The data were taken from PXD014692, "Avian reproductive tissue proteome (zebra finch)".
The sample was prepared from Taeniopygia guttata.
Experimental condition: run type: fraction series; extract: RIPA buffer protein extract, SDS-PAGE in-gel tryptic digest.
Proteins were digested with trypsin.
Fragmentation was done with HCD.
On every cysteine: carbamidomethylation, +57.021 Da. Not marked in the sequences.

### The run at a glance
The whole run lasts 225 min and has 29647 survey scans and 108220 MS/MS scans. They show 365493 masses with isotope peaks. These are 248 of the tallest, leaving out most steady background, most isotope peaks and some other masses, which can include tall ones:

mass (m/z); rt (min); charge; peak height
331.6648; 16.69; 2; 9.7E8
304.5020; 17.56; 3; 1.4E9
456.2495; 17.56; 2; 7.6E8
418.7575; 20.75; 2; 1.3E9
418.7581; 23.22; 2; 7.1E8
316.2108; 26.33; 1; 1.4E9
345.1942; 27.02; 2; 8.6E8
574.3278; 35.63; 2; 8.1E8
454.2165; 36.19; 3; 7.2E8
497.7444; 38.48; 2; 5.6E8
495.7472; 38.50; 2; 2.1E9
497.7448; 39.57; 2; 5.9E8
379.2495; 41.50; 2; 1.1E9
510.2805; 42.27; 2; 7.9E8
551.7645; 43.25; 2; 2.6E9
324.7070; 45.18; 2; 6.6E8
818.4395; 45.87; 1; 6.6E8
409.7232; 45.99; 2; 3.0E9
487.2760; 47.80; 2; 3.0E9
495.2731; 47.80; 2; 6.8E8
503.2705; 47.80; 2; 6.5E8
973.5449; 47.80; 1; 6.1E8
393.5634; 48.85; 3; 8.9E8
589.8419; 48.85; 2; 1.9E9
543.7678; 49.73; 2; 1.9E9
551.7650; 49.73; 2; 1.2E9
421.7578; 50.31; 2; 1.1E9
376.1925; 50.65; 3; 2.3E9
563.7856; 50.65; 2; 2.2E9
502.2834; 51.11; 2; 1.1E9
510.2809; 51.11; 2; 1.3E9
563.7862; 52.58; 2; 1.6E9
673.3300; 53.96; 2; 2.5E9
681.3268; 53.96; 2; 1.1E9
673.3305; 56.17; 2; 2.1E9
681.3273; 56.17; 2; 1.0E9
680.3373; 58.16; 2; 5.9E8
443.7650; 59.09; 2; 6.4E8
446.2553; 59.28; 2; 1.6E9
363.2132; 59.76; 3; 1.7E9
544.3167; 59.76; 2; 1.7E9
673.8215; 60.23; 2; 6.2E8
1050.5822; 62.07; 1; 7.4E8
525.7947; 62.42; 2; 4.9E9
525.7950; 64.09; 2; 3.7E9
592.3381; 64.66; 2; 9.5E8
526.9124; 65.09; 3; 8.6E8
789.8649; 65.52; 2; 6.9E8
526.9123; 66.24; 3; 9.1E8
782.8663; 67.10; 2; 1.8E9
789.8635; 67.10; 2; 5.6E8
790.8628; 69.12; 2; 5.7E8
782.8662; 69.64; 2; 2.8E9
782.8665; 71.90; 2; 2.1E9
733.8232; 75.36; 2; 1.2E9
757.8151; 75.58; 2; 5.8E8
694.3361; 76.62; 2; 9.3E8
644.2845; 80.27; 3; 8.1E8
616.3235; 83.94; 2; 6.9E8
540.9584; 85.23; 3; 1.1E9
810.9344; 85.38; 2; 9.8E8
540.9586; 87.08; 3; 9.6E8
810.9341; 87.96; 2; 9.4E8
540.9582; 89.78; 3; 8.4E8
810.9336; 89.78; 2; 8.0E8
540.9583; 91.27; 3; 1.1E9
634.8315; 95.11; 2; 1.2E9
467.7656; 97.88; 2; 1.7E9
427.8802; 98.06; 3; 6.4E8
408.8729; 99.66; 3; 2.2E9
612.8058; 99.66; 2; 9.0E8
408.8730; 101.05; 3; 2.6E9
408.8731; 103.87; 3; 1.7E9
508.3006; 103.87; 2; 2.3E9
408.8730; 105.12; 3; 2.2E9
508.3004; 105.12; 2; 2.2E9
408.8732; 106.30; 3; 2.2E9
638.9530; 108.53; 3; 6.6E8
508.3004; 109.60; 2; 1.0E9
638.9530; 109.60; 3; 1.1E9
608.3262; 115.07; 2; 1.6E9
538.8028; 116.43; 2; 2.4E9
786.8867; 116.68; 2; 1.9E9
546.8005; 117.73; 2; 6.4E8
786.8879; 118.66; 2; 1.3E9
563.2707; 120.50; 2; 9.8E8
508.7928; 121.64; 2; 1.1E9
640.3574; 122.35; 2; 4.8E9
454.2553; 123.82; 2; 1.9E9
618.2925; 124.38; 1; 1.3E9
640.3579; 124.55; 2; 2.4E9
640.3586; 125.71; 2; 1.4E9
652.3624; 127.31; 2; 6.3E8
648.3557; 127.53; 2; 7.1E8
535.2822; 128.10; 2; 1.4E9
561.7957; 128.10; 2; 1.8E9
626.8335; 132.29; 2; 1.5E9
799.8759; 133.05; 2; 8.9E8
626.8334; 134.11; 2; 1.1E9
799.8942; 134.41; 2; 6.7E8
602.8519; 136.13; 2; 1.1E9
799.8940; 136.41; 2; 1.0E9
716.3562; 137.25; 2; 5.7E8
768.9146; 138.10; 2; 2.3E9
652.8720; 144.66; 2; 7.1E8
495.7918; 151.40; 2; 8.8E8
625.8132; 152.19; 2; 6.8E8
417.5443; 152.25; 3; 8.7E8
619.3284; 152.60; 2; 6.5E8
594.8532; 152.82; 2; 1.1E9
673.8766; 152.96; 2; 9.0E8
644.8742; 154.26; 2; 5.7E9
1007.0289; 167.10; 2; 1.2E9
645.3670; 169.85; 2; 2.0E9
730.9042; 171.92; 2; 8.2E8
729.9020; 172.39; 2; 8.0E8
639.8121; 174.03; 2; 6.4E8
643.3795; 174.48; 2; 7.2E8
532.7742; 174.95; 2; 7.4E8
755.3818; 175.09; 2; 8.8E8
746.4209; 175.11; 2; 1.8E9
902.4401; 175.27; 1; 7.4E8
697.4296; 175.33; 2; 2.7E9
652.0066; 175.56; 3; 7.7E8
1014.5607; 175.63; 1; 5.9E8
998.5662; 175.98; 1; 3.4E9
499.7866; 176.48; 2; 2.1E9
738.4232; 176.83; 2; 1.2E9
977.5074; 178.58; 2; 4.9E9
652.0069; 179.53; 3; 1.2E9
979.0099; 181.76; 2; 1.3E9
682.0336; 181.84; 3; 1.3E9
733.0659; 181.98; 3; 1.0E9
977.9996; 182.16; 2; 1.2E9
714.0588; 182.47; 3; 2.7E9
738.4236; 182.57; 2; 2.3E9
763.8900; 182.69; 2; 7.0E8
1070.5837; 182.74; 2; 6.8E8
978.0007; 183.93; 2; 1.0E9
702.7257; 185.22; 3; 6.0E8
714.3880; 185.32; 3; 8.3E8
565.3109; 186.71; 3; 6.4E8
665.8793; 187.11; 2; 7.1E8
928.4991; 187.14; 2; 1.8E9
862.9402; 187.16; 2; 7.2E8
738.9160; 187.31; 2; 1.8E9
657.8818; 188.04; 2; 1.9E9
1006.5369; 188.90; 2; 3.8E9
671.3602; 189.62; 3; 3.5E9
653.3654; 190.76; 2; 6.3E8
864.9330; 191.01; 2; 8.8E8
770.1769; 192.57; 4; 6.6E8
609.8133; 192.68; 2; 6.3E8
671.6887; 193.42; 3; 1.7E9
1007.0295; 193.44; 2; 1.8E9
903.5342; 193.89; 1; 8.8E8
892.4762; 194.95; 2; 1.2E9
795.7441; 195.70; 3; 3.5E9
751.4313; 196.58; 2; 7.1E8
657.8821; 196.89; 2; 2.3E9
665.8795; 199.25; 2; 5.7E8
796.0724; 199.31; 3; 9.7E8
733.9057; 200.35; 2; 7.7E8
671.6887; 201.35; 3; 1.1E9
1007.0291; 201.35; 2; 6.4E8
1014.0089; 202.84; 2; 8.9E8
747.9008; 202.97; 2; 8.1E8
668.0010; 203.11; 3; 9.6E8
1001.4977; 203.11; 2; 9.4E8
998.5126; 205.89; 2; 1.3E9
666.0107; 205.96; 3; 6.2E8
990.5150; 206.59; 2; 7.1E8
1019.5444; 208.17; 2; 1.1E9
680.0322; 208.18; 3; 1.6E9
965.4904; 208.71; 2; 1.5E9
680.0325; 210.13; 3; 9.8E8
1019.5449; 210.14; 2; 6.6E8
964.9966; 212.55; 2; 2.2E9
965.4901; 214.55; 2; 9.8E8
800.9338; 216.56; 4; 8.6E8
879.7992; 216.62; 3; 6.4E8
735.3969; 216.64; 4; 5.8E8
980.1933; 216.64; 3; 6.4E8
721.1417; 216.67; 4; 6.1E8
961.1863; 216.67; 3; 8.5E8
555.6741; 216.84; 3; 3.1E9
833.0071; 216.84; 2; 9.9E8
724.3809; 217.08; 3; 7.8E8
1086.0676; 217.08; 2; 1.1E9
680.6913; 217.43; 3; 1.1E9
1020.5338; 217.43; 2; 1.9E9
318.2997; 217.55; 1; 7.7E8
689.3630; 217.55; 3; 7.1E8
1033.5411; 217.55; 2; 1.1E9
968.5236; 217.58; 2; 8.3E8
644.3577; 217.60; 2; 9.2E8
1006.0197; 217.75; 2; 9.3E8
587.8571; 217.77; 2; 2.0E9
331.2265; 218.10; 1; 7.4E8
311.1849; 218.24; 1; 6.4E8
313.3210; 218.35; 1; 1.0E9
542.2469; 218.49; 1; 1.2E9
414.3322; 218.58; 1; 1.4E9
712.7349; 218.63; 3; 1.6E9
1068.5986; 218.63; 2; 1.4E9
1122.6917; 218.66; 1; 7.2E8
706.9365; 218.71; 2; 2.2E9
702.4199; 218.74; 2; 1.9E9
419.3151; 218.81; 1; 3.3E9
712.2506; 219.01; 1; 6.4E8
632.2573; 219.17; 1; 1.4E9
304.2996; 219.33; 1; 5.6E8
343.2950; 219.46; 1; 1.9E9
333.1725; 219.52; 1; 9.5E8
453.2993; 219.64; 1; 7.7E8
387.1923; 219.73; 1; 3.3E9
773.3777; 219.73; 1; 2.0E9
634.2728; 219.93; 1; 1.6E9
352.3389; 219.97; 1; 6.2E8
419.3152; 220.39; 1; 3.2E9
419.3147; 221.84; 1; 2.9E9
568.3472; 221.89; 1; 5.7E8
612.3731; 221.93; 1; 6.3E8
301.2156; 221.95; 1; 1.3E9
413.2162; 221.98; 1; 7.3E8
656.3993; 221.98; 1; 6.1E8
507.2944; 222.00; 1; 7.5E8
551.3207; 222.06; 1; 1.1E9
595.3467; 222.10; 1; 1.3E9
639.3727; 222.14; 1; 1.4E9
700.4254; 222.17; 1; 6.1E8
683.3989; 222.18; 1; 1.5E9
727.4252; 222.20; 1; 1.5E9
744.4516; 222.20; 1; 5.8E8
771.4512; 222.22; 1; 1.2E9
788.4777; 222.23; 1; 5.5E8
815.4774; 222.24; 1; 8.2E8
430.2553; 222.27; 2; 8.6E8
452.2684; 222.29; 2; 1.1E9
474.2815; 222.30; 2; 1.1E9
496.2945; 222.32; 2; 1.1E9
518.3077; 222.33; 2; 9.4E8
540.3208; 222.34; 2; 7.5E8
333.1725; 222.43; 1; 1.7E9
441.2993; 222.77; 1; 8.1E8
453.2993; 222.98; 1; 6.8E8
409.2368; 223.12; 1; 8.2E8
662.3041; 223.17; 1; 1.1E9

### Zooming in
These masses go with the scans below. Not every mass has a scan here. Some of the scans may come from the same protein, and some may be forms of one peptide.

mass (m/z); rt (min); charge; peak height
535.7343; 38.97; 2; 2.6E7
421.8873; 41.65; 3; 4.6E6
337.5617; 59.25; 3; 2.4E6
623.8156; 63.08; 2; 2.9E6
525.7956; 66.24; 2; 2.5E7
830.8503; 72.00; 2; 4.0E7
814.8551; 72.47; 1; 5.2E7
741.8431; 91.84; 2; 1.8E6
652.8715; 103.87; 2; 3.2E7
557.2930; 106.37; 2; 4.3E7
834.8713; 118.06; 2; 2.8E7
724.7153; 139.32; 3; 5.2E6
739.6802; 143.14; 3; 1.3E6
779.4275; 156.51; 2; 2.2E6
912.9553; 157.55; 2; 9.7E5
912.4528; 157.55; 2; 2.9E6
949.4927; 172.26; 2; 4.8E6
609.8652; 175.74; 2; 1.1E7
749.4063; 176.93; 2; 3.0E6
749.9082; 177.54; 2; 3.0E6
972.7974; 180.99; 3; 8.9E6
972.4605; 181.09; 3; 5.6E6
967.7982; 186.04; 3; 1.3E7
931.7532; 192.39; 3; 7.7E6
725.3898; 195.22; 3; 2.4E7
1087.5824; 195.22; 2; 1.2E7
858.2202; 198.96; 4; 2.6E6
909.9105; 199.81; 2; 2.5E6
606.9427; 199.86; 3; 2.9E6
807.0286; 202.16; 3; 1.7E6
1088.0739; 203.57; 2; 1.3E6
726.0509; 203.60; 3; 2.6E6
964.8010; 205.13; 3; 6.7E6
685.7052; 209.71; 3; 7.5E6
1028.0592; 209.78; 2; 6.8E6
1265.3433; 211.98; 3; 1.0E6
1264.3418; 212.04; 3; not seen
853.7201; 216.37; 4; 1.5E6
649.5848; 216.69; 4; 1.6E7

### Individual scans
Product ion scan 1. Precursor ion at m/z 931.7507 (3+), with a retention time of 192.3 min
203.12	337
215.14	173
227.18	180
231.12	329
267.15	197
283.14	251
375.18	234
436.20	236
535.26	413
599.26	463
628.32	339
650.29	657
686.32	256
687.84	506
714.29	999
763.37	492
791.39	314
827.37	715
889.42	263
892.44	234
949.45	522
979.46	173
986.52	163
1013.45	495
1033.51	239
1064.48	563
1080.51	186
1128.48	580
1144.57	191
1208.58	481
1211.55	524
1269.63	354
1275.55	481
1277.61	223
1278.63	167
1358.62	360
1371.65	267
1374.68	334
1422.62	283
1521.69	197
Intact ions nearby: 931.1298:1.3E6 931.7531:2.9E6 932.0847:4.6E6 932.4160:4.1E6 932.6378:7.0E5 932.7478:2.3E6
Fragment matches: 375.18 (b3); 436.20 (y3); 535.26 (y4-CH4SO); 599.26 (y4); 628.32 (b6); 650.29 (y5-CH4SO); 686.32 (b12 2+); 714.29 (y5); 763.37 (y6-CH4SO); 791.39 (b7); 827.37 (y6); 892.44 (b8); 949.45 (y7-CH4SO); 979.46 (b9); 1013.45 (y7); 1064.48 (y8-CH4SO); 1080.51 (b10); 1128.48 (y8); 1144.57 (b11-CH4SO); 1208.58 (b11); 1211.55 (y9-CH4SO); 1275.55 (y9); 1358.62 (y10-CH4SO); 1371.65 (b12); 1422.62 (y10); 1521.69 (y11-CH4SO)
Peptide candidates:
  AM[Oxidation]RPGVYTSTQYFFDWIDYNM[Oxidation]R [almost certain, 99%]

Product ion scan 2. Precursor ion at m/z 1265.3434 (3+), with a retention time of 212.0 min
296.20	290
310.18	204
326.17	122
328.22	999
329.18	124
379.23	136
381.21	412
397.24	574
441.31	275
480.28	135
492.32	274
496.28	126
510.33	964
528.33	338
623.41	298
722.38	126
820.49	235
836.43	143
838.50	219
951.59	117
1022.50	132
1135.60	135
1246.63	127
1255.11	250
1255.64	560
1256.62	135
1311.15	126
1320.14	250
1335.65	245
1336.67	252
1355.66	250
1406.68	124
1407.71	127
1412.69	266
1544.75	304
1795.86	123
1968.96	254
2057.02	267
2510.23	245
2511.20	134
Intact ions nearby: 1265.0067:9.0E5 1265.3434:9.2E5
Fragment matches: 310.18 (y2); 326.17 (PLN[Deamidated] internal); 328.22 (b3); 329.18 (SIQ internal); 381.21 (y3); 441.31 (b4); 480.28 (y4); 510.33 (b5-H2O); 528.33 (b5); 623.41 (b6-H2O); 722.38 (y6); 836.43 (y7); 838.50 (b8-H2O); 951.59 (b9-H2O); 1022.50 (y8); 1135.60 (y9); 1246.63 (y10-H2O); 1311.15 (y23-H2O 2+); 1320.14 (y23 2+); 1355.66 (y24 2+); 2057.02 (y18); 2510.23 (y22)
Peptide candidates:
  TILLSIQSLLAEPNIESPLN[Deamidated]THAAELWNNQVAYK via the M+2 peak [about even, 50%]
  TILLSIQSLLAEPN[Deamidated]IESPLNTHAAELWNNQVAYK via the M+2 peak [less likely, 30%]
  TILLSIQSLLAEPNIESPLNTHAAELWNNQVAYK via the M+3 peak [less likely, 5%]
The 1 Da shift has two readings: isotope or deamidation.

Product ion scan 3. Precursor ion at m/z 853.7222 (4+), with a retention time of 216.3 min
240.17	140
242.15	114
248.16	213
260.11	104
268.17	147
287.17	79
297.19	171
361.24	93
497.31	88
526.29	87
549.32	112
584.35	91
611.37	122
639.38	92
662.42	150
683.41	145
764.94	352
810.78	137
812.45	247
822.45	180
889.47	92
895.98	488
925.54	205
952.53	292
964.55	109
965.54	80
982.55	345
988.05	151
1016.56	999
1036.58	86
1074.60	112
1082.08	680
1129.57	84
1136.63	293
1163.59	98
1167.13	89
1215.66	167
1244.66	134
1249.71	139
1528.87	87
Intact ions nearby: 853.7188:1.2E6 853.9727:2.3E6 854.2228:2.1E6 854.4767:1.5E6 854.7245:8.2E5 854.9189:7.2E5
Fragment matches: 242.15 (IQ internal); 248.16 (y2); 260.11 (MGA internal); 268.17 (LGP internal); 287.17 (b3); 361.24 (y3); 497.31 (b5); 526.29 (PLSVE internal); 549.32 (y5); 584.35 (b6); 639.38 (PLSVEL internal); 662.42 (y6); 683.41 (b7); 764.94 (y14 2+); 810.78 (y23 3+); 812.45 (b8); 822.45 (y15 2+); 895.98 (y16 2+); 925.54 (b9); 952.53 (y17 2+); 964.55 (b10-H2O); 965.54 (b10-NH3); 982.55 (b10); 988.05 (y18 2+); 1016.56 (y19 2+); 1074.60 (y10); 1082.08 (y20 2+); 1136.63 (b12); 1167.13 (y22 2+); 1215.66 (y23 2+); 1249.71 (b13); 1528.87 (y14)
Peptide candidates:
  TGKPLSVELGPGIMGAIFDGIQRPLSDISTLTK [almost certain, 99%]

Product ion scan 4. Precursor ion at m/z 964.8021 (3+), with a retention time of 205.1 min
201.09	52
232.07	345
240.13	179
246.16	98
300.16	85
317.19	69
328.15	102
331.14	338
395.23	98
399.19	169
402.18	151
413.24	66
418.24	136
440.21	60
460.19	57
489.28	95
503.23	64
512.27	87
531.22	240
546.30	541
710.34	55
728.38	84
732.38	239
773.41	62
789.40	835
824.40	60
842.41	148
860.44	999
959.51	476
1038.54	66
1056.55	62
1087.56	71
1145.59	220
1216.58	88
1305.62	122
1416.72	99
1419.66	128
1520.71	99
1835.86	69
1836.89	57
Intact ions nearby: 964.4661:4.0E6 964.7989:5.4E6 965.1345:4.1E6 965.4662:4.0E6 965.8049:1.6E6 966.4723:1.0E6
Fragment matches: 201.09 (AE internal); 232.07 (b2); 246.16 (y2); 300.16 (VAE internal); 317.19 (y3); 328.15 (EPT internal); 331.14 (b3); 399.19 (AEPT internal); 402.18 (b4); 413.24 (PTLT internal); 418.24 (y4); 460.19 (CVAE internal); 489.28 (y5); 503.23 (a5); 531.22 (b5); 546.30 (y6); 710.34 (y13 2+); 732.38 (y7); 789.40 (y8); 824.40 (b8-H2O); 842.41 (b8); 860.44 (y9); 959.51 (y10); 1038.54 (b10-H2O); 1145.59 (y11); 1305.62 (y12); 1419.66 (y13); 1520.71 (y14); 1835.86 (y17)
Peptide candidates:
  ACVAEPTLTISDLTNCWVAGWGATAAR via the M+1 peak [almost certain, 99%]

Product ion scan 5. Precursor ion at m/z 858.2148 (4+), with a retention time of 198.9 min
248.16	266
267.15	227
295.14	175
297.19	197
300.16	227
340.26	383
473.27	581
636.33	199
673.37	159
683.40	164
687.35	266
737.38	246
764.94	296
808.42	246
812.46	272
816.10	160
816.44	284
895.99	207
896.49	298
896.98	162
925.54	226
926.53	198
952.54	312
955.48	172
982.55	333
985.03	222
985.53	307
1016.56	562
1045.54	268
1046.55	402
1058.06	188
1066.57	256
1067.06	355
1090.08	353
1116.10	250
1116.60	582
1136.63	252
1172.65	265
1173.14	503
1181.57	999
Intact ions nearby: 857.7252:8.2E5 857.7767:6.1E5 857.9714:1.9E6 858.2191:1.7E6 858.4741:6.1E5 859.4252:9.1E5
Fragment matches: 248.16 (y2); 300.16 (ELG internal); 683.40 (b7); 764.94 (y14 2+); 812.46 (b8); 816.10 (y23 3+); 895.99 (y16 2+); 896.49 (y16 2+ 13C); 925.54 (b9); 952.54 (y17 2+); 982.55 (b10); 1016.56 (y19 2+); 1090.08 (y20 2+); 1136.63 (b12)
Peptide candidates:
  TGKPLSVELGPGIM[Oxidation]GAIFDGIQRPLSDISTLTK via the M+2 peak [highly likely, 90%]

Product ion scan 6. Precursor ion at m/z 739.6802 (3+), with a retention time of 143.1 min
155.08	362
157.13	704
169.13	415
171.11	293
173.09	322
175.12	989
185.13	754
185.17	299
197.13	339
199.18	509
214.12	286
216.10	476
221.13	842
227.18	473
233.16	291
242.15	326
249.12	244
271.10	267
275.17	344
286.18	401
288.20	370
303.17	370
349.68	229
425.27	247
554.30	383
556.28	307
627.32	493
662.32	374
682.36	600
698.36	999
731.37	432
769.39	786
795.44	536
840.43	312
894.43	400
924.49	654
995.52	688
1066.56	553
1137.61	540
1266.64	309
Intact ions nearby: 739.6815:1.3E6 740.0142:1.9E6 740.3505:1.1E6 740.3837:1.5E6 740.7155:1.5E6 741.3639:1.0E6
Fragment matches: 155.08 (AT-H2O internal); 157.13 (a2); 173.09 (AT internal); 175.12 (y1); 185.13 (b2); 214.12 (AAA internal); 221.13 (TF-CO internal); 242.15 (LQ internal); 249.12 (TF internal); 286.18 (b3); 288.20 (y2); 425.27 (y3); 554.30 (y4); 662.32 (b6); 682.36 (y5); 698.36 (y12 2+); 795.44 (y6); 924.49 (y7); 995.52 (y8); 1066.56 (y9); 1137.61 (y10); 1266.64 (y11)
Peptide candidates:
  LATFNDCEEAAAELQEHIR [almost certain, 99%]

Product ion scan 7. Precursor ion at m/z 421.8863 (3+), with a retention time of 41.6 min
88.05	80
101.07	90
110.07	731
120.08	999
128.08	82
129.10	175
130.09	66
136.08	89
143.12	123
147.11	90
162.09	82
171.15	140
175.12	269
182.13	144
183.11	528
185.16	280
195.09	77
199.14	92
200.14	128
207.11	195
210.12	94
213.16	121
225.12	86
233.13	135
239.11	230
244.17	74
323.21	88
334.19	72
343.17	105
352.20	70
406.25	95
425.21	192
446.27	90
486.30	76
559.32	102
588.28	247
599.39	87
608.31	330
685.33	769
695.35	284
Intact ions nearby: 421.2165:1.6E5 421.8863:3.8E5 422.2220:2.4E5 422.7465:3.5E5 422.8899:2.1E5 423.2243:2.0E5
Fragment matches: 101.07 (a1); 110.07 (H immonium); 136.08 (Y immonium); 175.12 (y1); 200.14 (a2); 210.12 (b2-H2O); 323.21 (b3-H2O); 334.19 (LTH-H2O internal); 343.17 (y5 2+); 352.20 (LTH internal); 425.21 (y3); 588.28 (y4); 685.33 (y5)
Peptide candidates:
  QVLTHPYYSR [highly likely, 90%]

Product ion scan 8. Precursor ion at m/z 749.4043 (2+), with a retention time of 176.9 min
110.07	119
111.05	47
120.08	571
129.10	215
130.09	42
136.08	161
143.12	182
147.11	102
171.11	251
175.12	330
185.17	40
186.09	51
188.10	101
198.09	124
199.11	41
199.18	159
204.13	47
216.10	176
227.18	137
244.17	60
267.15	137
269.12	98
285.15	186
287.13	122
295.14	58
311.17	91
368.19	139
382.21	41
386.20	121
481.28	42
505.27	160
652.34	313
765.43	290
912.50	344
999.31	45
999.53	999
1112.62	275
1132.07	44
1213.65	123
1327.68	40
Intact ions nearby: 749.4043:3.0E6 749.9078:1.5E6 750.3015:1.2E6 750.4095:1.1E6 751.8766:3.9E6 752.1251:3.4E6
Fragment matches: 120.08 (F immonium); 143.12 (a2); 171.11 (b2); 175.12 (y1); 186.09 (AN internal); 188.10 (NT-CO internal); 198.09 (NT-H2O internal); 216.10 (NT internal); 267.15 (b3-H2O); 269.12 (ANT-H2O internal); 285.15 (b3); 287.13 (ANT internal); 368.19 (b4-H2O); 386.20 (b4); 481.28 (b5-H2O); 505.27 (y5); 652.34 (y6); 765.43 (y7); 912.50 (y8); 999.53 (y9); 1112.62 (y10); 1213.65 (y11)
Peptide candidates:
  VANTLSFLFSTAAR [almost certain, 99%]

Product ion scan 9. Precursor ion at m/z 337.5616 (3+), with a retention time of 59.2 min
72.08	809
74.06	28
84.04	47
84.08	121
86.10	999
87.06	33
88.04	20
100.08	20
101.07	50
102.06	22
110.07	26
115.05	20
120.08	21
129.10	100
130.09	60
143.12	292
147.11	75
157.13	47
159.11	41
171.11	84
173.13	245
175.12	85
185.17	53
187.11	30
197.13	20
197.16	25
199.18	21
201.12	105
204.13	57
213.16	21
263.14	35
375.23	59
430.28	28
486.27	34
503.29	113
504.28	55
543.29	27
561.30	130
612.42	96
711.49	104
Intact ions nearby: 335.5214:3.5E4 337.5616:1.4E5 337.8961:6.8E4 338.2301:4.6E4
Fragment matches: 72.08 (V immonium); 74.06 (y1 2+); 84.08 (K-NH3 immonium); 86.10 (L/I immonium); 129.10 (y1-H2O); 130.09 (y1-NH3); 147.11 (y1); 159.11 (a2); 173.13 (SL-CO internal); 185.17 (LV-CO internal); 187.11 (b2); 197.13 (PV internal); 201.12 (SL internal); 213.16 (LV internal); 612.42 (y5); 711.49 (y6)
Peptide candidates:
  VSLVLRPVK [almost certain, 98%]

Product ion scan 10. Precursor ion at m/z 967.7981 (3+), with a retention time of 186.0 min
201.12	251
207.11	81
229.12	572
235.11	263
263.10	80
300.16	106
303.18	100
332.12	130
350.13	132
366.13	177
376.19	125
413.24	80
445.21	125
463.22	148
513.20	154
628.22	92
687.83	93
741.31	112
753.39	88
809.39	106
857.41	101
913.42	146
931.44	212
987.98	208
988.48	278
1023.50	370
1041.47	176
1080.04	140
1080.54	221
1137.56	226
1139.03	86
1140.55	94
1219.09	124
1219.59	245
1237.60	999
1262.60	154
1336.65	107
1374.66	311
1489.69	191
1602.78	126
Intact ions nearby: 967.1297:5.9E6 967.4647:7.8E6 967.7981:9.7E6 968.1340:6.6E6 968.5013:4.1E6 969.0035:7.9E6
Fragment matches: 201.12 (a2); 207.11 (FS-CO internal); 229.12 (b2); 235.11 (FS internal); 263.10 (DF internal); 300.16 (DIA internal); 303.18 (y2); 332.12 (DFS-H2O internal); 350.13 (DFS internal); 366.13 (SYD internal); 376.19 (b3); 413.24 (DIAL internal); 445.21 (b4-H2O); 463.22 (b4); 513.20 (DFSY internal); 687.83 (y11 2+); 741.31 (b6); 753.39 (y6); 857.41 (y14-NH3 2+); 913.42 (y7); 931.44 (y15 2+); 987.98 (y16 2+); 988.48 (y16 2+ 13C); 1023.50 (y17 2+); 1041.47 (y8); 1080.04 (y18 2+); 1080.54 (y18 2+ 13C); 1137.56 (y19 2+); 1140.55 (y9); 1219.09 (y20 2+); 1219.59 (y10-H2O); 1237.60 (y10); 1262.60 (y21 2+); 1374.66 (y11); 1489.69 (y12); 1602.78 (y13)
Peptide candidates:
  IDFSYDIALMQLDHPVQCSSYIQR via the M+2 peak [almost certain, 99%]

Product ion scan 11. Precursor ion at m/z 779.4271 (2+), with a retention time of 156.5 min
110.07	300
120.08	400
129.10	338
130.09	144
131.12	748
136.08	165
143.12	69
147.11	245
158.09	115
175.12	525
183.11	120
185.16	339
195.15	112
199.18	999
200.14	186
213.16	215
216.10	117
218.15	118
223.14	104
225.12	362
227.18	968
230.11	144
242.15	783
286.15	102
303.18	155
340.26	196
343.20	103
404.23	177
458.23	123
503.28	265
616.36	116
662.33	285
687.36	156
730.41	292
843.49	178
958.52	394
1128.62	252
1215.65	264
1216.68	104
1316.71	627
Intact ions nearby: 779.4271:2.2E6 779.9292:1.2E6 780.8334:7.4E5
Fragment matches: 129.10 (y1-H2O); 130.09 (y1-NH3); 147.11 (y1); 200.14 (y2-H2O); 218.15 (y2); 225.12 (b2-NH3); 242.15 (b2); 343.20 (b3); 503.28 (y5); 616.36 (y6); 730.41 (y7); 843.49 (y8); 958.52 (y9); 1128.62 (y11); 1215.65 (y12); 1316.71 (y13)
Peptide candidates:
  IQTSGIDINIGDLAK [almost certain, 99%]

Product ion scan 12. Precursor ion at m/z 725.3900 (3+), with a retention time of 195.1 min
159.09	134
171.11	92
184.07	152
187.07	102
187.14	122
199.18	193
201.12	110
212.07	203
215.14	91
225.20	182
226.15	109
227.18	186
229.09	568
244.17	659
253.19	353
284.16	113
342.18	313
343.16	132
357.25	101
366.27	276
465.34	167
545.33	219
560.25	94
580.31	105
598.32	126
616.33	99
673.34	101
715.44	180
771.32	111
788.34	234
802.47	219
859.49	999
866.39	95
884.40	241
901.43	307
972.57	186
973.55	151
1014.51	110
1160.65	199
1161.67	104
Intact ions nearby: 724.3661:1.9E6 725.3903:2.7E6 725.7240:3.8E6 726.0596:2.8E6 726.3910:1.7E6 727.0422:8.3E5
Fragment matches: 171.11 (LG internal); 187.14 (TL-CO internal); 199.18 (LI-CO internal); 201.12 (LS internal); 212.07 (b2-NH3); 215.14 (TL internal); 226.15 (y2-H2O); 227.18 (LI internal); 229.09 (b2); 244.17 (y2); 342.18 (b3); 357.25 (y3); 545.33 (y5); 715.44 (y7); 771.32 (b7-NH3); 788.34 (b7); 802.47 (y8); 859.49 (y9); 884.40 (b8-NH3); 901.43 (b8); 972.57 (y10); 1014.51 (b9); 1160.65 (y12)
Peptide candidates:
  NNLSTEELISTLGSGISTLPK [almost certain, 99%]

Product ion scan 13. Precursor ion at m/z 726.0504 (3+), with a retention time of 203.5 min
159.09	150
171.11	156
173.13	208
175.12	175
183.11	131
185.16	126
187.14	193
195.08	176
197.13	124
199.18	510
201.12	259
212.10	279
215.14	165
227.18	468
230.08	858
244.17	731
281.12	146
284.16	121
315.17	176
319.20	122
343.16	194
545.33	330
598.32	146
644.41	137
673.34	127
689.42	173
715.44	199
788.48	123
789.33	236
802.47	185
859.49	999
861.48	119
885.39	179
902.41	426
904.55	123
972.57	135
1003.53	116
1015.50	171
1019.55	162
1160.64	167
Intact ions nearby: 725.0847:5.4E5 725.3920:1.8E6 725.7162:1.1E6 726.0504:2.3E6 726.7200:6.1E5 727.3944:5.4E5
Fragment matches: 171.11 (LG internal); 173.13 (LS-CO internal); 183.11 (LS-H2O internal); 187.14 (TL-CO internal); 197.13 (TL-H2O internal); 199.18 (LI-CO internal); 201.12 (LS internal); 215.14 (TL internal); 227.18 (LI internal); 230.08 (b2); 244.17 (y2); 315.17 (a3); 343.16 (b3); 545.33 (y5); 715.44 (y7); 789.33 (b7); 802.47 (y8); 859.49 (y9); 885.39 (b8-NH3); 902.41 (b8); 972.57 (y10); 1015.50 (b9); 1160.64 (y12)
Peptide candidates:
  NN[Deamidated]LSTEELISTLGSGISTLPK via the M+1 peak [about even, 60%]
  N[Deamidated]NLSTEELISTLGSGISTLPK via the M+1 peak [less likely, 30%]

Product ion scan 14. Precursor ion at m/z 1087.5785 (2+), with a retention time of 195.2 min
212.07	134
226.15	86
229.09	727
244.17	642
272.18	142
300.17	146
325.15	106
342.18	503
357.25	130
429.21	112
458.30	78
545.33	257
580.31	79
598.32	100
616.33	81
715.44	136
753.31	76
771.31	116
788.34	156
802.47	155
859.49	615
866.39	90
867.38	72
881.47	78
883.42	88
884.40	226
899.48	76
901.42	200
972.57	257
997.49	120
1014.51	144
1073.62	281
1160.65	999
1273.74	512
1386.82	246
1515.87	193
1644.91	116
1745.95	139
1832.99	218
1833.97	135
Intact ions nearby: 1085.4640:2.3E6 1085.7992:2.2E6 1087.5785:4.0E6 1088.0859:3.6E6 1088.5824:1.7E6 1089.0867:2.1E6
The same neutral mass as scan 12, in a different charge state and at about the same time. The peaks in common include scan 12's y2, y3, y5, y7, y8, y9, y10 and y12.
Fragment matches: 212.07 (b2-NH3); 226.15 (y2-H2O); 229.09 (b2); 244.17 (y2); 325.15 (b3-NH3); 342.18 (b3); 357.25 (y3); 429.21 (b4); 458.30 (y4); 545.33 (y5); 715.44 (y7); 771.31 (b7-NH3); 788.34 (b7); 802.47 (y8); 859.49 (y9); 883.42 (b8-H2O); 884.40 (b8-NH3); 901.42 (b8); 972.57 (y10); 997.49 (b9-NH3); 1014.51 (b9); 1073.62 (y11); 1160.65 (y12); 1273.74 (y13); 1386.82 (y14); 1515.87 (y15); 1644.91 (y16); 1745.95 (y17); 1832.99 (y18)
Peptide candidates:
  NNLSTEELISTLGSGISTLPK [almost certain, 99%]

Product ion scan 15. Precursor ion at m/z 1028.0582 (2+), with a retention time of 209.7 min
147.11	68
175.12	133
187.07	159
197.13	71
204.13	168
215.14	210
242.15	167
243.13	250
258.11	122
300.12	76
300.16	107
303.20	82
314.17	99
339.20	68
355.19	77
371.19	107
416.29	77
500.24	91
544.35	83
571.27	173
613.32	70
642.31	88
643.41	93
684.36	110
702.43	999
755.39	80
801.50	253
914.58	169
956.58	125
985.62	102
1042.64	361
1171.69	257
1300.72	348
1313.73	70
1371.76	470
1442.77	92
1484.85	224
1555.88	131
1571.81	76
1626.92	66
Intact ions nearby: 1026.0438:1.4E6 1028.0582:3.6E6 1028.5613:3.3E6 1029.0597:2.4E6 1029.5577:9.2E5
Fragment matches: 175.12 (y1); 187.07 (b2); 197.13 (VP internal); 215.14 (EL-CO internal); 242.15 (GAL internal); 243.13 (EL internal); 258.11 (EGA internal); 300.16 (b3); 314.17 (LEA internal); 371.19 (EGAL internal); 500.24 (b5); 571.27 (b6); 684.36 (b7); 702.43 (y6); 755.39 (b8); 801.50 (y7); 914.58 (y8); 985.62 (y9); 1042.64 (y10); 1171.69 (y11); 1300.72 (y12); 1371.76 (y13); 1484.85 (y14); 1555.88 (y15); 1626.92 (y16)
Peptide candidates:
  GELEAALAEEGALVPFGLLR [almost certain, 99%]

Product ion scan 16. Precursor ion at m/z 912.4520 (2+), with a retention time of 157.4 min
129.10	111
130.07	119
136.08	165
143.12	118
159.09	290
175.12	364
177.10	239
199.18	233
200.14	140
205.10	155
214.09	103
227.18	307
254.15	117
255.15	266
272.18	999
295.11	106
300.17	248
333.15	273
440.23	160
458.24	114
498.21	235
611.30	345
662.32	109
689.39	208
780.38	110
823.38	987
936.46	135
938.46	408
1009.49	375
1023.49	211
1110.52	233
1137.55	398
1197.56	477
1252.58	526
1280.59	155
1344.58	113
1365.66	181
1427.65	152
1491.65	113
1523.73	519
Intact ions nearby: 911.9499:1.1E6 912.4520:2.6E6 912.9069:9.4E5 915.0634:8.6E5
Fragment matches: 136.08 (Y immonium); 159.09 (W immonium); 175.12 (y1); 272.18 (a2); 300.17 (b2); 440.23 (b4-H2O); 458.24 (b4); 780.38 (y6); 938.46 (y8); 1009.49 (y9); 1137.55 (y11); 1252.58 (y12); 1365.66 (y13); 1523.73 (y15)
Peptide candidates:
  WIGTIDGAAGTAYEELR via the M+1 peak [almost certain, 99%]

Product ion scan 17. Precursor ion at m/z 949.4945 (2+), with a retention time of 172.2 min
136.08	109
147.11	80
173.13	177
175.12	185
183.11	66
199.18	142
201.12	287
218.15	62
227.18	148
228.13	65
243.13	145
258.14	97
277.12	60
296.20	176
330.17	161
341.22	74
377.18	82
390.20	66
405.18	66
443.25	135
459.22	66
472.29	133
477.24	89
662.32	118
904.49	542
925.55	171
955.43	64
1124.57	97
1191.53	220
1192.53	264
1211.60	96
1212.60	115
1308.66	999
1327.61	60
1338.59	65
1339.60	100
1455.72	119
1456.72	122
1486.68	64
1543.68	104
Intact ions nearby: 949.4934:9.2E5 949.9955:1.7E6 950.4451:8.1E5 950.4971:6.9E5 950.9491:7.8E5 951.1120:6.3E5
Fragment matches: 136.08 (Y immonium); 173.13 (a2); 175.12 (y1); 183.11 (b2-H2O); 201.12 (b2); 243.13 (LE internal); 277.12 (EF internal); 296.20 (b3-H2O); 330.17 (SLE internal); 390.20 (LEF internal); 405.18 (PSGY internal); 443.25 (b4); 472.29 (y4); 477.24 (SLEF internal); 904.49 (y8); 1124.57 (y10); 1211.60 (y11); 1308.66 (y12); 1455.72 (y13); 1456.72 (y13 13C)
Peptide candidates:
  LSLEFPSGYPYTAPTVR [highly likely, 90%]

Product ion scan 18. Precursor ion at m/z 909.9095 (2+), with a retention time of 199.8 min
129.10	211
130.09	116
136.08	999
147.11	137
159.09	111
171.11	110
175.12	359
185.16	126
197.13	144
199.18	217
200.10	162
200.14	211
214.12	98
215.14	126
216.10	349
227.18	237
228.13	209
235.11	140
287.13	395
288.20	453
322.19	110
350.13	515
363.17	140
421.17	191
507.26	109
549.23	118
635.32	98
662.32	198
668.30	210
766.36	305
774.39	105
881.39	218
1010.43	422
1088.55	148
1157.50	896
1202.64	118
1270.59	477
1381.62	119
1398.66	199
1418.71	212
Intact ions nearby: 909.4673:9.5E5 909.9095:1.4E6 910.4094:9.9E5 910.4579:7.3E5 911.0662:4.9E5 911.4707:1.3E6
Fragment matches: 136.08 (Y immonium); 175.12 (y1); 200.10 (AQ internal); 235.11 (YA internal); 322.19 (y2); 350.13 (b3); 363.17 (YAQ internal); 421.17 (b4); 507.26 (y4); 549.23 (b5); 635.32 (y5); 662.32 (b6); 766.36 (y6); 881.39 (y7); 1010.43 (y8); 1157.50 (y9); 1270.59 (y10); 1381.62 (y11-NH3); 1398.66 (y11)
Peptide candidates:
  ADYAQLFEDMQNAFR [almost certain, 99%]

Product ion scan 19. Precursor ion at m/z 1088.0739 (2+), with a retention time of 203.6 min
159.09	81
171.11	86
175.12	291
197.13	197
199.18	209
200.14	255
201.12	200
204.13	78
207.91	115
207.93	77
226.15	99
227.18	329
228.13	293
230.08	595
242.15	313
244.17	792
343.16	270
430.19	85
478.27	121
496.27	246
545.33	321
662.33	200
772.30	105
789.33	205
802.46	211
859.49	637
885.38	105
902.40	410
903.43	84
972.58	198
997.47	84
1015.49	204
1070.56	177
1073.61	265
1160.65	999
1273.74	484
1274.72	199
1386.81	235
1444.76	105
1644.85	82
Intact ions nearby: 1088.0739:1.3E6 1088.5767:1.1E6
Relative to scan 12, the neutral mass is about 0.99 Da heavier. The peaks in common include scan 12's y2, y5, y8, y9, y10 and y12. Moved by the same mass: that scan's b2 to 230.08, b3 to 343.16, b7 to 789.33, b8 to 902.40, b9 to 1015.49.
Fragment matches: 171.11 (LG internal); 199.18 (LI-CO internal); 201.12 (LS internal); 226.15 (y2-H2O); 227.18 (LI internal); 230.08 (b2); 244.17 (y2); 343.16 (b3); 430.19 (b4); 545.33 (y5); 772.30 (b7-NH3); 789.33 (b7); 802.46 (y8); 859.49 (y9); 885.38 (b8-NH3); 902.40 (b8); 972.58 (y10); 997.47 (b9-H2O); 1015.49 (b9); 1073.61 (y11); 1160.65 (y12); 1273.74 (y13); 1386.81 (y14)
Peptide candidates:
  NN[Deamidated]LSTEELISTLGSGISTLPK [about even, 55%]
  N[Deamidated]NLSTEELISTLGSGISTLPK [about even, 45%]
Too few site-determining ions to place the modification firmly.

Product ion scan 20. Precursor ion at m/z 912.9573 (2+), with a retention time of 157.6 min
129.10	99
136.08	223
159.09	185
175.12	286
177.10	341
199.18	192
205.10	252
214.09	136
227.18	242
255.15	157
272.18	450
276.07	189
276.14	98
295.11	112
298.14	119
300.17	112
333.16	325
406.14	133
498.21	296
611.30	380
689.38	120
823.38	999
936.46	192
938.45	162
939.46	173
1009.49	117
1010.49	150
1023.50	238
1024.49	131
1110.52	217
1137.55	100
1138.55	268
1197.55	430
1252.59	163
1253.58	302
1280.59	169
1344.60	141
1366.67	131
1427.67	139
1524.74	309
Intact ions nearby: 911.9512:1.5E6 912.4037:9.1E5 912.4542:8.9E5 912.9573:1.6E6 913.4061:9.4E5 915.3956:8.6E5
Fragment matches: 136.08 (Y immonium); 159.09 (W immonium); 175.12 (y1); 272.18 (a2); 300.17 (b2); 938.45 (y8); 939.46 (y8 13C); 1009.49 (y9); 1010.49 (y9 13C); 1137.55 (y11); 1138.55 (y11 13C); 1252.59 (y12)
Peptide candidates:
  WIGTIDGAAGTAYEELR via the M+2 peak [highly likely, 90%]

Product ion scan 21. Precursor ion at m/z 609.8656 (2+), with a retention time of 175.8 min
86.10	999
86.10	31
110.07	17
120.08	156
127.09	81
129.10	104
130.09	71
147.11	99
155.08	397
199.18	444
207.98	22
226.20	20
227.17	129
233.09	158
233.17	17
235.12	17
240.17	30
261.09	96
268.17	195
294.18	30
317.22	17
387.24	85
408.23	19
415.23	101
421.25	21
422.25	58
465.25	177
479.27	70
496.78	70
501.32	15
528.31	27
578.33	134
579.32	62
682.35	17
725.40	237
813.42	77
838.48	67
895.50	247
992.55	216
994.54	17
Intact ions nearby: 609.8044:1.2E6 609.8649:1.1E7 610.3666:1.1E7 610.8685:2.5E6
Fragment matches: 86.10 (L/I immonium); 120.08 (F immonium); 127.09 (PG-CO internal); 129.10 (y1-H2O); 130.09 (y1-NH3); 147.11 (y1); 155.08 (PG internal); 199.18 (a2); 227.17 (b2); 268.17 (LPG internal); 294.18 (y2); 415.23 (PGLF internal); 465.25 (y4); 496.78 (y9 2+); 578.33 (y5); 725.40 (y6); 838.48 (y7); 895.50 (y8); 992.55 (y9)
Peptide candidates:
  ILPGLFIGNFK [almost certain, 99%]

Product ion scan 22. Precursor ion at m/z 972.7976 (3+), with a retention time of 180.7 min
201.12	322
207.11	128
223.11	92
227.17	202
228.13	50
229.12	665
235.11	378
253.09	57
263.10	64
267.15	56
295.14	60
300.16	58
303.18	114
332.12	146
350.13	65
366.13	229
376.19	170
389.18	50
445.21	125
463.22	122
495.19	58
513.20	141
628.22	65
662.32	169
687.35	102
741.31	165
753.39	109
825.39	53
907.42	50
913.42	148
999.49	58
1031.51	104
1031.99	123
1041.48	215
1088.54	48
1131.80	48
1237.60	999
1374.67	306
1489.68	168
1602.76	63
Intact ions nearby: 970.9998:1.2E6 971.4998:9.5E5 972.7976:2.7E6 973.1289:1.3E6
Fragment matches: 201.12 (a2); 207.11 (FS-CO internal); 228.13 (VQ internal); 229.12 (b2); 235.11 (FS internal); 253.09 (DH internal); 263.10 (DF internal); 300.16 (DIA internal); 303.18 (y2); 332.12 (DFS-H2O internal); 350.13 (DFS internal); 366.13 (SYD internal); 376.19 (b3); 389.18 (LM[Oxidation]Q internal); 445.21 (b4-H2O); 463.22 (b4); 513.20 (DFSY internal); 741.31 (b6); 753.39 (y6); 907.42 (b8-H2O); 913.42 (y7); 999.49 (y17-CH4SO 2+); 1031.51 (y17 2+); 1041.48 (y8); 1237.60 (y10); 1374.67 (y11); 1489.68 (y12); 1602.76 (y13)
Peptide candidates:
  IDFSYDIALM[Oxidation]QLDHPVQCSSYIQR via the M+1 peak [highly likely, 90%]
  IDFSYDIALM[Oxidation]Q[Deamidated]LDHPVQCSSYIQR [less likely, 10%]
The 1 Da shift has two readings: isotope or deamidation.

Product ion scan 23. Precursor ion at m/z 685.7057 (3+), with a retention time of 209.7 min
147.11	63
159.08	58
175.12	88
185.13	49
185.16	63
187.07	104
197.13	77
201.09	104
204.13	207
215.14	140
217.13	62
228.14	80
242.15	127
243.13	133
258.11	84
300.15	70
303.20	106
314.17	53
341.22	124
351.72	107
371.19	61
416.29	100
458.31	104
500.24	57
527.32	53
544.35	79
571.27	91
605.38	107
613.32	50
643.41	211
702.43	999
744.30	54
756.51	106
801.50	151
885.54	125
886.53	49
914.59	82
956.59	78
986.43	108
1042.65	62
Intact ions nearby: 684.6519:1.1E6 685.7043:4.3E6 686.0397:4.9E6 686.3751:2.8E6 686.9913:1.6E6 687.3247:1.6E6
Same neutral mass as scan 15, in a different charge state and at about the same time. Shared peaks include that scan's b3, b5, b6, y1, y6, y7, y8 and y10.
Fragment matches: 159.08 (a2); 175.12 (y1); 185.13 (AL internal); 187.07 (b2); 197.13 (VP internal); 201.09 (EA internal); 215.14 (EL-CO internal); 242.15 (GAL internal); 243.13 (EL internal); 258.11 (EGA internal); 300.15 (b3); 314.17 (LEA internal); 341.22 (GALV internal); 351.72 (y6 2+); 371.19 (EGAL internal); 458.31 (y4); 500.24 (b5); 571.27 (b6); 605.38 (y5); 702.43 (y6); 801.50 (y7); 914.59 (y8); 1042.65 (y10)
Peptide candidates:
  GELEAALAEEGALVPFGLLR [almost certain, 99%]

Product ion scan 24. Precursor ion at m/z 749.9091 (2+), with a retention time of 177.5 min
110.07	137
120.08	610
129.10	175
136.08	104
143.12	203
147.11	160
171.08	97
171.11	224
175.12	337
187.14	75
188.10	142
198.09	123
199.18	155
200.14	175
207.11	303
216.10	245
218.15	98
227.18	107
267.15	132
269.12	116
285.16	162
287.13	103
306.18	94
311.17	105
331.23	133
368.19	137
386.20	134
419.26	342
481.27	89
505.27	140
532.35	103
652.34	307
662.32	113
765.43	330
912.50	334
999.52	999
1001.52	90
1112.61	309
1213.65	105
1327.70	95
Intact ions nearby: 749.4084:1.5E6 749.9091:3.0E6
Fragment matches: 120.08 (F immonium); 143.12 (a2); 171.11 (b2); 175.12 (y1); 188.10 (NT-CO internal); 198.09 (NT-H2O internal); 216.10 (NT internal); 267.15 (b3-H2O); 269.12 (ANT-H2O internal); 285.16 (b3); 287.13 (ANT internal); 368.19 (b4-H2O); 386.20 (b4); 481.27 (b5-H2O); 505.27 (y5); 652.34 (y6); 765.43 (y7); 912.50 (y8); 999.52 (y9); 1112.61 (y10); 1213.65 (y11); 1327.70 (y12)
Peptide candidates:
  VANTLSFLFSTAAR via the M+1 peak [almost certain, 99%]

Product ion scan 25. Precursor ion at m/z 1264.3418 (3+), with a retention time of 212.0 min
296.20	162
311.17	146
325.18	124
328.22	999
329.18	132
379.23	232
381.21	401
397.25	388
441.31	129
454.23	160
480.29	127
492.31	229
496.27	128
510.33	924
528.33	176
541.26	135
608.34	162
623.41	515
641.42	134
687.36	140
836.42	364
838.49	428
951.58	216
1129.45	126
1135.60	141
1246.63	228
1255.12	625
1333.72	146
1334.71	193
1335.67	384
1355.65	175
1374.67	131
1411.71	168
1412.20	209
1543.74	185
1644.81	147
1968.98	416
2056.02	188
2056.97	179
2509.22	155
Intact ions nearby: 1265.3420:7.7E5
Fragment matches: 311.17 (SIQ-H2O internal); 325.18 (PNI internal); 328.22 (b3); 329.18 (SIQ internal); 381.21 (y3); 441.31 (b4); 454.23 (EPNI internal); 480.29 (y4); 510.33 (b5-H2O); 528.33 (b5); 541.26 (PNIES internal); 608.34 (y5); 623.41 (b6-H2O); 641.42 (b6); 836.42 (y7); 838.49 (b8-H2O); 951.58 (b9-H2O); 1135.60 (y9); 1246.63 (y10-H2O); 1255.12 (y22 2+); 1335.67 (y11); 1411.71 (y25 2+); 1543.74 (y13); 1644.81 (y14); 1968.98 (y17); 2056.02 (y18); 2509.22 (y22)
Peptide candidates:
  TILLSIQSLLAEPNIESPLNTHAAELWNNQVAYK [highly likely, 90%]

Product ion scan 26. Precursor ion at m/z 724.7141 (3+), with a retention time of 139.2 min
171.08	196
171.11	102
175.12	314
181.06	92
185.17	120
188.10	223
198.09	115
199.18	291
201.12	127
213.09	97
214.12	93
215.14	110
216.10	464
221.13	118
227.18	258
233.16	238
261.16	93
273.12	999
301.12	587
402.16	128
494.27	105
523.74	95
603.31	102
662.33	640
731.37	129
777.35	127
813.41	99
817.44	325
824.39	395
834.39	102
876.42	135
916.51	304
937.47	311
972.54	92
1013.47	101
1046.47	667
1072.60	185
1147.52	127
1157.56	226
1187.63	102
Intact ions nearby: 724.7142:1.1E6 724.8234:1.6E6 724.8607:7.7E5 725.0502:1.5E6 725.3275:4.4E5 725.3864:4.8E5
Fragment matches: 198.09 (TGG-H2O internal); 216.10 (TGG internal); 494.27 (b5); 817.44 (y7); 824.39 (b9); 916.51 (y8); 937.47 (b10); 1072.60 (y10); 1157.56 (b12)
Peptide candidates:
  VGSHITGGDIYGVVNENSLIK [highly likely, 90%]

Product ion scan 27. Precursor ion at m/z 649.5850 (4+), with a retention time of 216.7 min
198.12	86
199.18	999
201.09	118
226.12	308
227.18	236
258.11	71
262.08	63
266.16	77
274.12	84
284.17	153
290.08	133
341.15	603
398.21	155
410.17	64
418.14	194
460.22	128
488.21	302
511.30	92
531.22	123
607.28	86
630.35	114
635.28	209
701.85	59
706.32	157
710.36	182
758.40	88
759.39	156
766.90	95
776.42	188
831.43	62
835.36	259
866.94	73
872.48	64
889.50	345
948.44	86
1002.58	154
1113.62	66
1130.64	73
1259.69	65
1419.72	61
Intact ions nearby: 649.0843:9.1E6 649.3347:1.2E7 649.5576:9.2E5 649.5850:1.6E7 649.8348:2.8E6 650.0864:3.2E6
Fragment matches: 198.12 (PQ-CO internal); 199.18 (a2); 201.09 (AE internal); 226.12 (PQ internal); 227.18 (b2); 258.11 (EQ internal); 262.08 (CE-CO internal); 266.16 (y2-H2O); 274.12 (LC internal); 284.17 (y2); 290.08 (CE internal); 341.15 (PQD internal); 398.21 (y3); 410.17 (DFF internal); 418.14 (CEQ internal); 488.21 (PQDF internal); 511.30 (y4); 531.22 (LCEQ internal); 630.35 (y10 2+); 635.28 (PQDFF internal); 701.85 (y11-NH3 2+); 706.32 (PQDFFA internal); 710.36 (y11 2+); 759.39 (y6-NH3); 766.90 (y12 2+); 776.42 (y6); 831.43 (y13 2+); 866.94 (y14 2+); 872.48 (y7-NH3); 889.50 (y7); 1002.58 (y8); 1113.62 (y9-NH3); 1130.64 (y9); 1259.69 (y10); 1419.72 (y11)
Peptide candidates:
  LIPQDFFAELCEQIIQHLNHK via the M+2 peak [highly likely, 85%]
  LIPQ[Deamidated]DFFAELCEQIIQHLNHK via the M+1 peak [less likely, 15%]
The 1 Da shift has two readings: isotope or deamidation.

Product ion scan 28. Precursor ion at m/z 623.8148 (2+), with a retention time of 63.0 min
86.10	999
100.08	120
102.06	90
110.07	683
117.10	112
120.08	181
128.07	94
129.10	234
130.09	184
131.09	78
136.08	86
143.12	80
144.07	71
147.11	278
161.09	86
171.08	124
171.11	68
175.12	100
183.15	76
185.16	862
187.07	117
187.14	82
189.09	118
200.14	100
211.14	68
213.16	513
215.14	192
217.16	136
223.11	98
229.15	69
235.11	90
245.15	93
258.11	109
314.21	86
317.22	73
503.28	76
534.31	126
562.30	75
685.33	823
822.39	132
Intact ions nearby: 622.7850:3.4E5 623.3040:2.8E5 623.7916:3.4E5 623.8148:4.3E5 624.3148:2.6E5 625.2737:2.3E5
Fragment matches: 86.10 (L/I immonium); 110.07 (H immonium); 136.08 (Y immonium); 175.12 (y1); 314.21 (VLT internal); 534.31 (a5); 562.30 (b5); 685.33 (y5); 822.39 (y6)
Peptide candidates:
  [Gln->pyro-Glu]-QVLTHPYYSR [highly likely, 90%]

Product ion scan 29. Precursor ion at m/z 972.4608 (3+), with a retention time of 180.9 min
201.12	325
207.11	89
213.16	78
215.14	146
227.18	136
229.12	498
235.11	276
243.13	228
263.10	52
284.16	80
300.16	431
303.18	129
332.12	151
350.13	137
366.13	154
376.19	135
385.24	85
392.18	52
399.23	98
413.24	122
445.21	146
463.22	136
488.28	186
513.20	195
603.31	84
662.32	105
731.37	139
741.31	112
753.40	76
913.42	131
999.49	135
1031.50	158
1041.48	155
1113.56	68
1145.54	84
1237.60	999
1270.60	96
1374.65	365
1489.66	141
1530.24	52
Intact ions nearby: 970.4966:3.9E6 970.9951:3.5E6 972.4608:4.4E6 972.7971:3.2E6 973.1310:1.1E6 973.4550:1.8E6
Fragment matches: 201.12 (a2); 207.11 (FS-CO internal); 229.12 (b2); 235.11 (FS internal); 263.10 (DF internal); 300.16 (DIA internal); 303.18 (y2); 332.12 (DFS-H2O internal); 350.13 (DFS internal); 366.13 (SYD internal); 376.19 (b3); 392.18 (YDI internal); 413.24 (DIAL internal); 445.21 (b4-H2O); 463.22 (b4); 513.20 (DFSY internal); 741.31 (b6); 753.40 (y6); 913.42 (y7); 999.49 (y17-CH4SO 2+); 1031.50 (y17 2+); 1041.48 (y8); 1113.56 (y19-CH4SO 2+); 1145.54 (y19 2+); 1237.60 (y10); 1270.60 (y21 2+); 1374.65 (y11)
Peptide candidates:
  IDFSYDIALM[Oxidation]QLDHPVQCSSYIQR [almost certain, 99%]

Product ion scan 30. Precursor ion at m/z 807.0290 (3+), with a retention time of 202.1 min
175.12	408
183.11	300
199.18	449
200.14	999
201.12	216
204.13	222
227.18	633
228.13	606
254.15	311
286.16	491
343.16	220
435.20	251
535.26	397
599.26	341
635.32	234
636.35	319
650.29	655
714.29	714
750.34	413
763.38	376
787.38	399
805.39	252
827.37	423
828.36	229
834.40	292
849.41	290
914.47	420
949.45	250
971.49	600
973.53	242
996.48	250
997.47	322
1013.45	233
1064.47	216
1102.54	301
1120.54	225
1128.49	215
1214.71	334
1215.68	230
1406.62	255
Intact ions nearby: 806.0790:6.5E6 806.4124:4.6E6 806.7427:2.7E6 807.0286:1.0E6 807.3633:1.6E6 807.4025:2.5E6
Compared with scan 1, this peptide measures about 374.17 Da lighter. The peaks in common include that scan's y4, y5, y6, y7 and y8. Moved by the same mass: that scan's b11 to 834.40 (b8 here), b12 to 997.47 (b9 here).
Fragment matches: 175.12 (y1); 254.15 (b3); 535.26 (y4-CH4SO); 599.26 (y4); 650.29 (y5-CH4SO); 714.29 (y5); 763.38 (y6-CH4SO); 827.37 (y6); 834.40 (b8); 949.45 (y7-CH4SO); 997.47 (b9); 1013.45 (y7); 1128.49 (y8); 1406.62 (b12)
Peptide candidates:
  PGVYTSTQYFFDWIDYNM[Oxidation]R [almost certain, 99%]

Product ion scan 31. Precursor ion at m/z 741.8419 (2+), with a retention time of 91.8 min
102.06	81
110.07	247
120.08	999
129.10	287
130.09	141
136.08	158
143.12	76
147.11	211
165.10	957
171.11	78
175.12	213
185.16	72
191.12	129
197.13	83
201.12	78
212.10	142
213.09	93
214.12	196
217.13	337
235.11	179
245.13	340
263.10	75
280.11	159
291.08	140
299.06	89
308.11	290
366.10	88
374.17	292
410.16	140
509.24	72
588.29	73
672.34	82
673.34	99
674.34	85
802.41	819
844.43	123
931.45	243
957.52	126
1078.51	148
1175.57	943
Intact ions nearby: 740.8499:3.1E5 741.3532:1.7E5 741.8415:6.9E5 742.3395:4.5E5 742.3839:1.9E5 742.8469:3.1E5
Fragment matches: 102.06 (E immonium); 120.08 (F immonium); 175.12 (y1); 212.10 (PN internal); 214.12 (NV internal); 217.13 (PF-CO internal); 245.13 (PF internal); 280.11 (a2); 308.11 (b2); 374.17 (PFE internal); 588.29 (y10 2+); 802.41 (y7); 931.45 (y8); 1078.51 (y9); 1175.57 (y10)
Peptide candidates:
  FCPFEPNVESTR [highly likely, 90%]

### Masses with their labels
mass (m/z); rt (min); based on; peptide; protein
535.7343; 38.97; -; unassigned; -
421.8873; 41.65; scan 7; QVLTHPYYSR; Acrosin (H0ZWX1)
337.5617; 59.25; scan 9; VSLVLRPVK; MRPL53
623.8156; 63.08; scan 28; [Gln->pyro-Glu]-QVLTHPYYSR; Acrosin (H0ZWX1)
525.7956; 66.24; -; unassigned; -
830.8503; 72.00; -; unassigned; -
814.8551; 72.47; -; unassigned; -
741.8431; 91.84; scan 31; FCPFEPNVESTR; MRPL53
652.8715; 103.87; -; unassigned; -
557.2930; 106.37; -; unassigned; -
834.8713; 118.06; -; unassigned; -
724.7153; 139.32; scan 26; VGSHITGGDIYGVVNENSLIK; ATP6V1A
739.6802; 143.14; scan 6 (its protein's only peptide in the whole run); LATFNDCEEAAAELQEHIR; DPM3 (rests on one peptide)
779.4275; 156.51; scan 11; IQTSGIDINIGDLAK; COMMD6
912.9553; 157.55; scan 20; WIGTIDGAAGTAYEELR via the M+2 peak; UBE2C
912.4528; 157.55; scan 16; WIGTIDGAAGTAYEELR via the M+1 peak; UBE2C
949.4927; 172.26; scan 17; LSLEFPSGYPYTAPTVR; UBE2C
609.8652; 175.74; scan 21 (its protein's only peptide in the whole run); ILPGLFIGNFK; DUSP22 (rests on one peptide)
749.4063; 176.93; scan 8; VANTLSFLFSTAAR; COMMD6
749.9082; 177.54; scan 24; VANTLSFLFSTAAR via the M+1 peak; COMMD6
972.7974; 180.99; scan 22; IDFSYDIALM[Oxidation]QLDHPVQCSSYIQR via the M+1 peak; Acrosin (H0ZWX1)
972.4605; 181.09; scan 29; IDFSYDIALM[Oxidation]QLDHPVQCSSYIQR; Acrosin (H0ZWX1)
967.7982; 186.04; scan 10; IDFSYDIALMQLDHPVQCSSYIQR via the M+2 peak; Acrosin (H0ZWX1)
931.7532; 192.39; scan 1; AM[Oxidation]RPGVYTSTQYFFDWIDYNM[Oxidation]R; Acrosin (H0ZWX1)
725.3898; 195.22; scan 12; NNLSTEELISTLGSGISTLPK; COMMD6
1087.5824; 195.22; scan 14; NNLSTEELISTLGSGISTLPK; COMMD6
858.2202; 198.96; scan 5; TGKPLSVELGPGIM[Oxidation]GAIFDGIQRPLSDISTLTK via the M+2 peak; ATP6V1A
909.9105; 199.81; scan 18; ADYAQLFEDMQNAFR; ATP6V1A
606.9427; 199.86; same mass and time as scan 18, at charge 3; ADYAQLFEDMQNAFR; ATP6V1A
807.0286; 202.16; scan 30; PGVYTSTQYFFDWIDYNM[Oxidation]R; Acrosin (H0ZWX1)
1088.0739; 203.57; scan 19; NN[Deamidated]LSTEELISTLGSGISTLPK (site uncertain); COMMD6
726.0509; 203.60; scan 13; NN[Deamidated]LSTEELISTLGSGISTLPK via the M+1 peak (uncertain); COMMD6
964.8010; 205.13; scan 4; ACVAEPTLTISDLTNCWVAGWGATAAR via the M+1 peak; Acrosin (H0ZWX1)
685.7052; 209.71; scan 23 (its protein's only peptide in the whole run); GELEAALAEEGALVPFGLLR; TMEM199 (rests on one peptide)
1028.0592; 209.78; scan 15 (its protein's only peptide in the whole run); GELEAALAEEGALVPFGLLR; TMEM199 (rests on one peptide)
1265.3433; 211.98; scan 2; TILLSIQSLLAEPNIESPLN[Deamidated]THAAELWNNQVAYK via the M+2 peak (uncertain); UBE2C
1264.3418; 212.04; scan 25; TILLSIQSLLAEPNIESPLNTHAAELWNNQVAYK; UBE2C
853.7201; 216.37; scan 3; TGKPLSVELGPGIMGAIFDGIQRPLSDISTLTK; ATP6V1A
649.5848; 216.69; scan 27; LIPQDFFAELCEQIIQHLNHK via the M+2 peak; COMMD6

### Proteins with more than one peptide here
- Scans 1, 4, 7, 10, 22, 28, 29 and 30: 5 peptides of Acrosin (LOC105759945, H0ZWX1). These scans cover residues 133-193 and 274-295 of its 303 residues.
- Scans 2, 16, 17, 20 and 25: 3 peptides of Ubiquitin-conjugating enzyme E2 C (UBE2C, A0A674GT26). These scans cover residues 62-78, 81-97 and 130-163 of its 179 residues.
- Scans 3, 5, 18 and 26: 3 peptides of V-type proton ATPase catalytic subunit A (ATP6V1A, A0A674GTZ4). These scans cover residues 82-114, 143-163 and 599-613 of its 617 residues.
- Scans 8, 11, 12, 13, 14, 19, 24 and 27: 4 peptides of COMM domain-containing protein 6 (COMMD6, H0ZQL0). These scans cover residues 78-98 and 111-160 of its 258 residues.
- Scans 9 and 31: 2 peptides of Large ribosomal subunit protein mL53 (MRPL53, H0ZN39). These scans cover residues 5-13 and 19-30 of its 141 residues.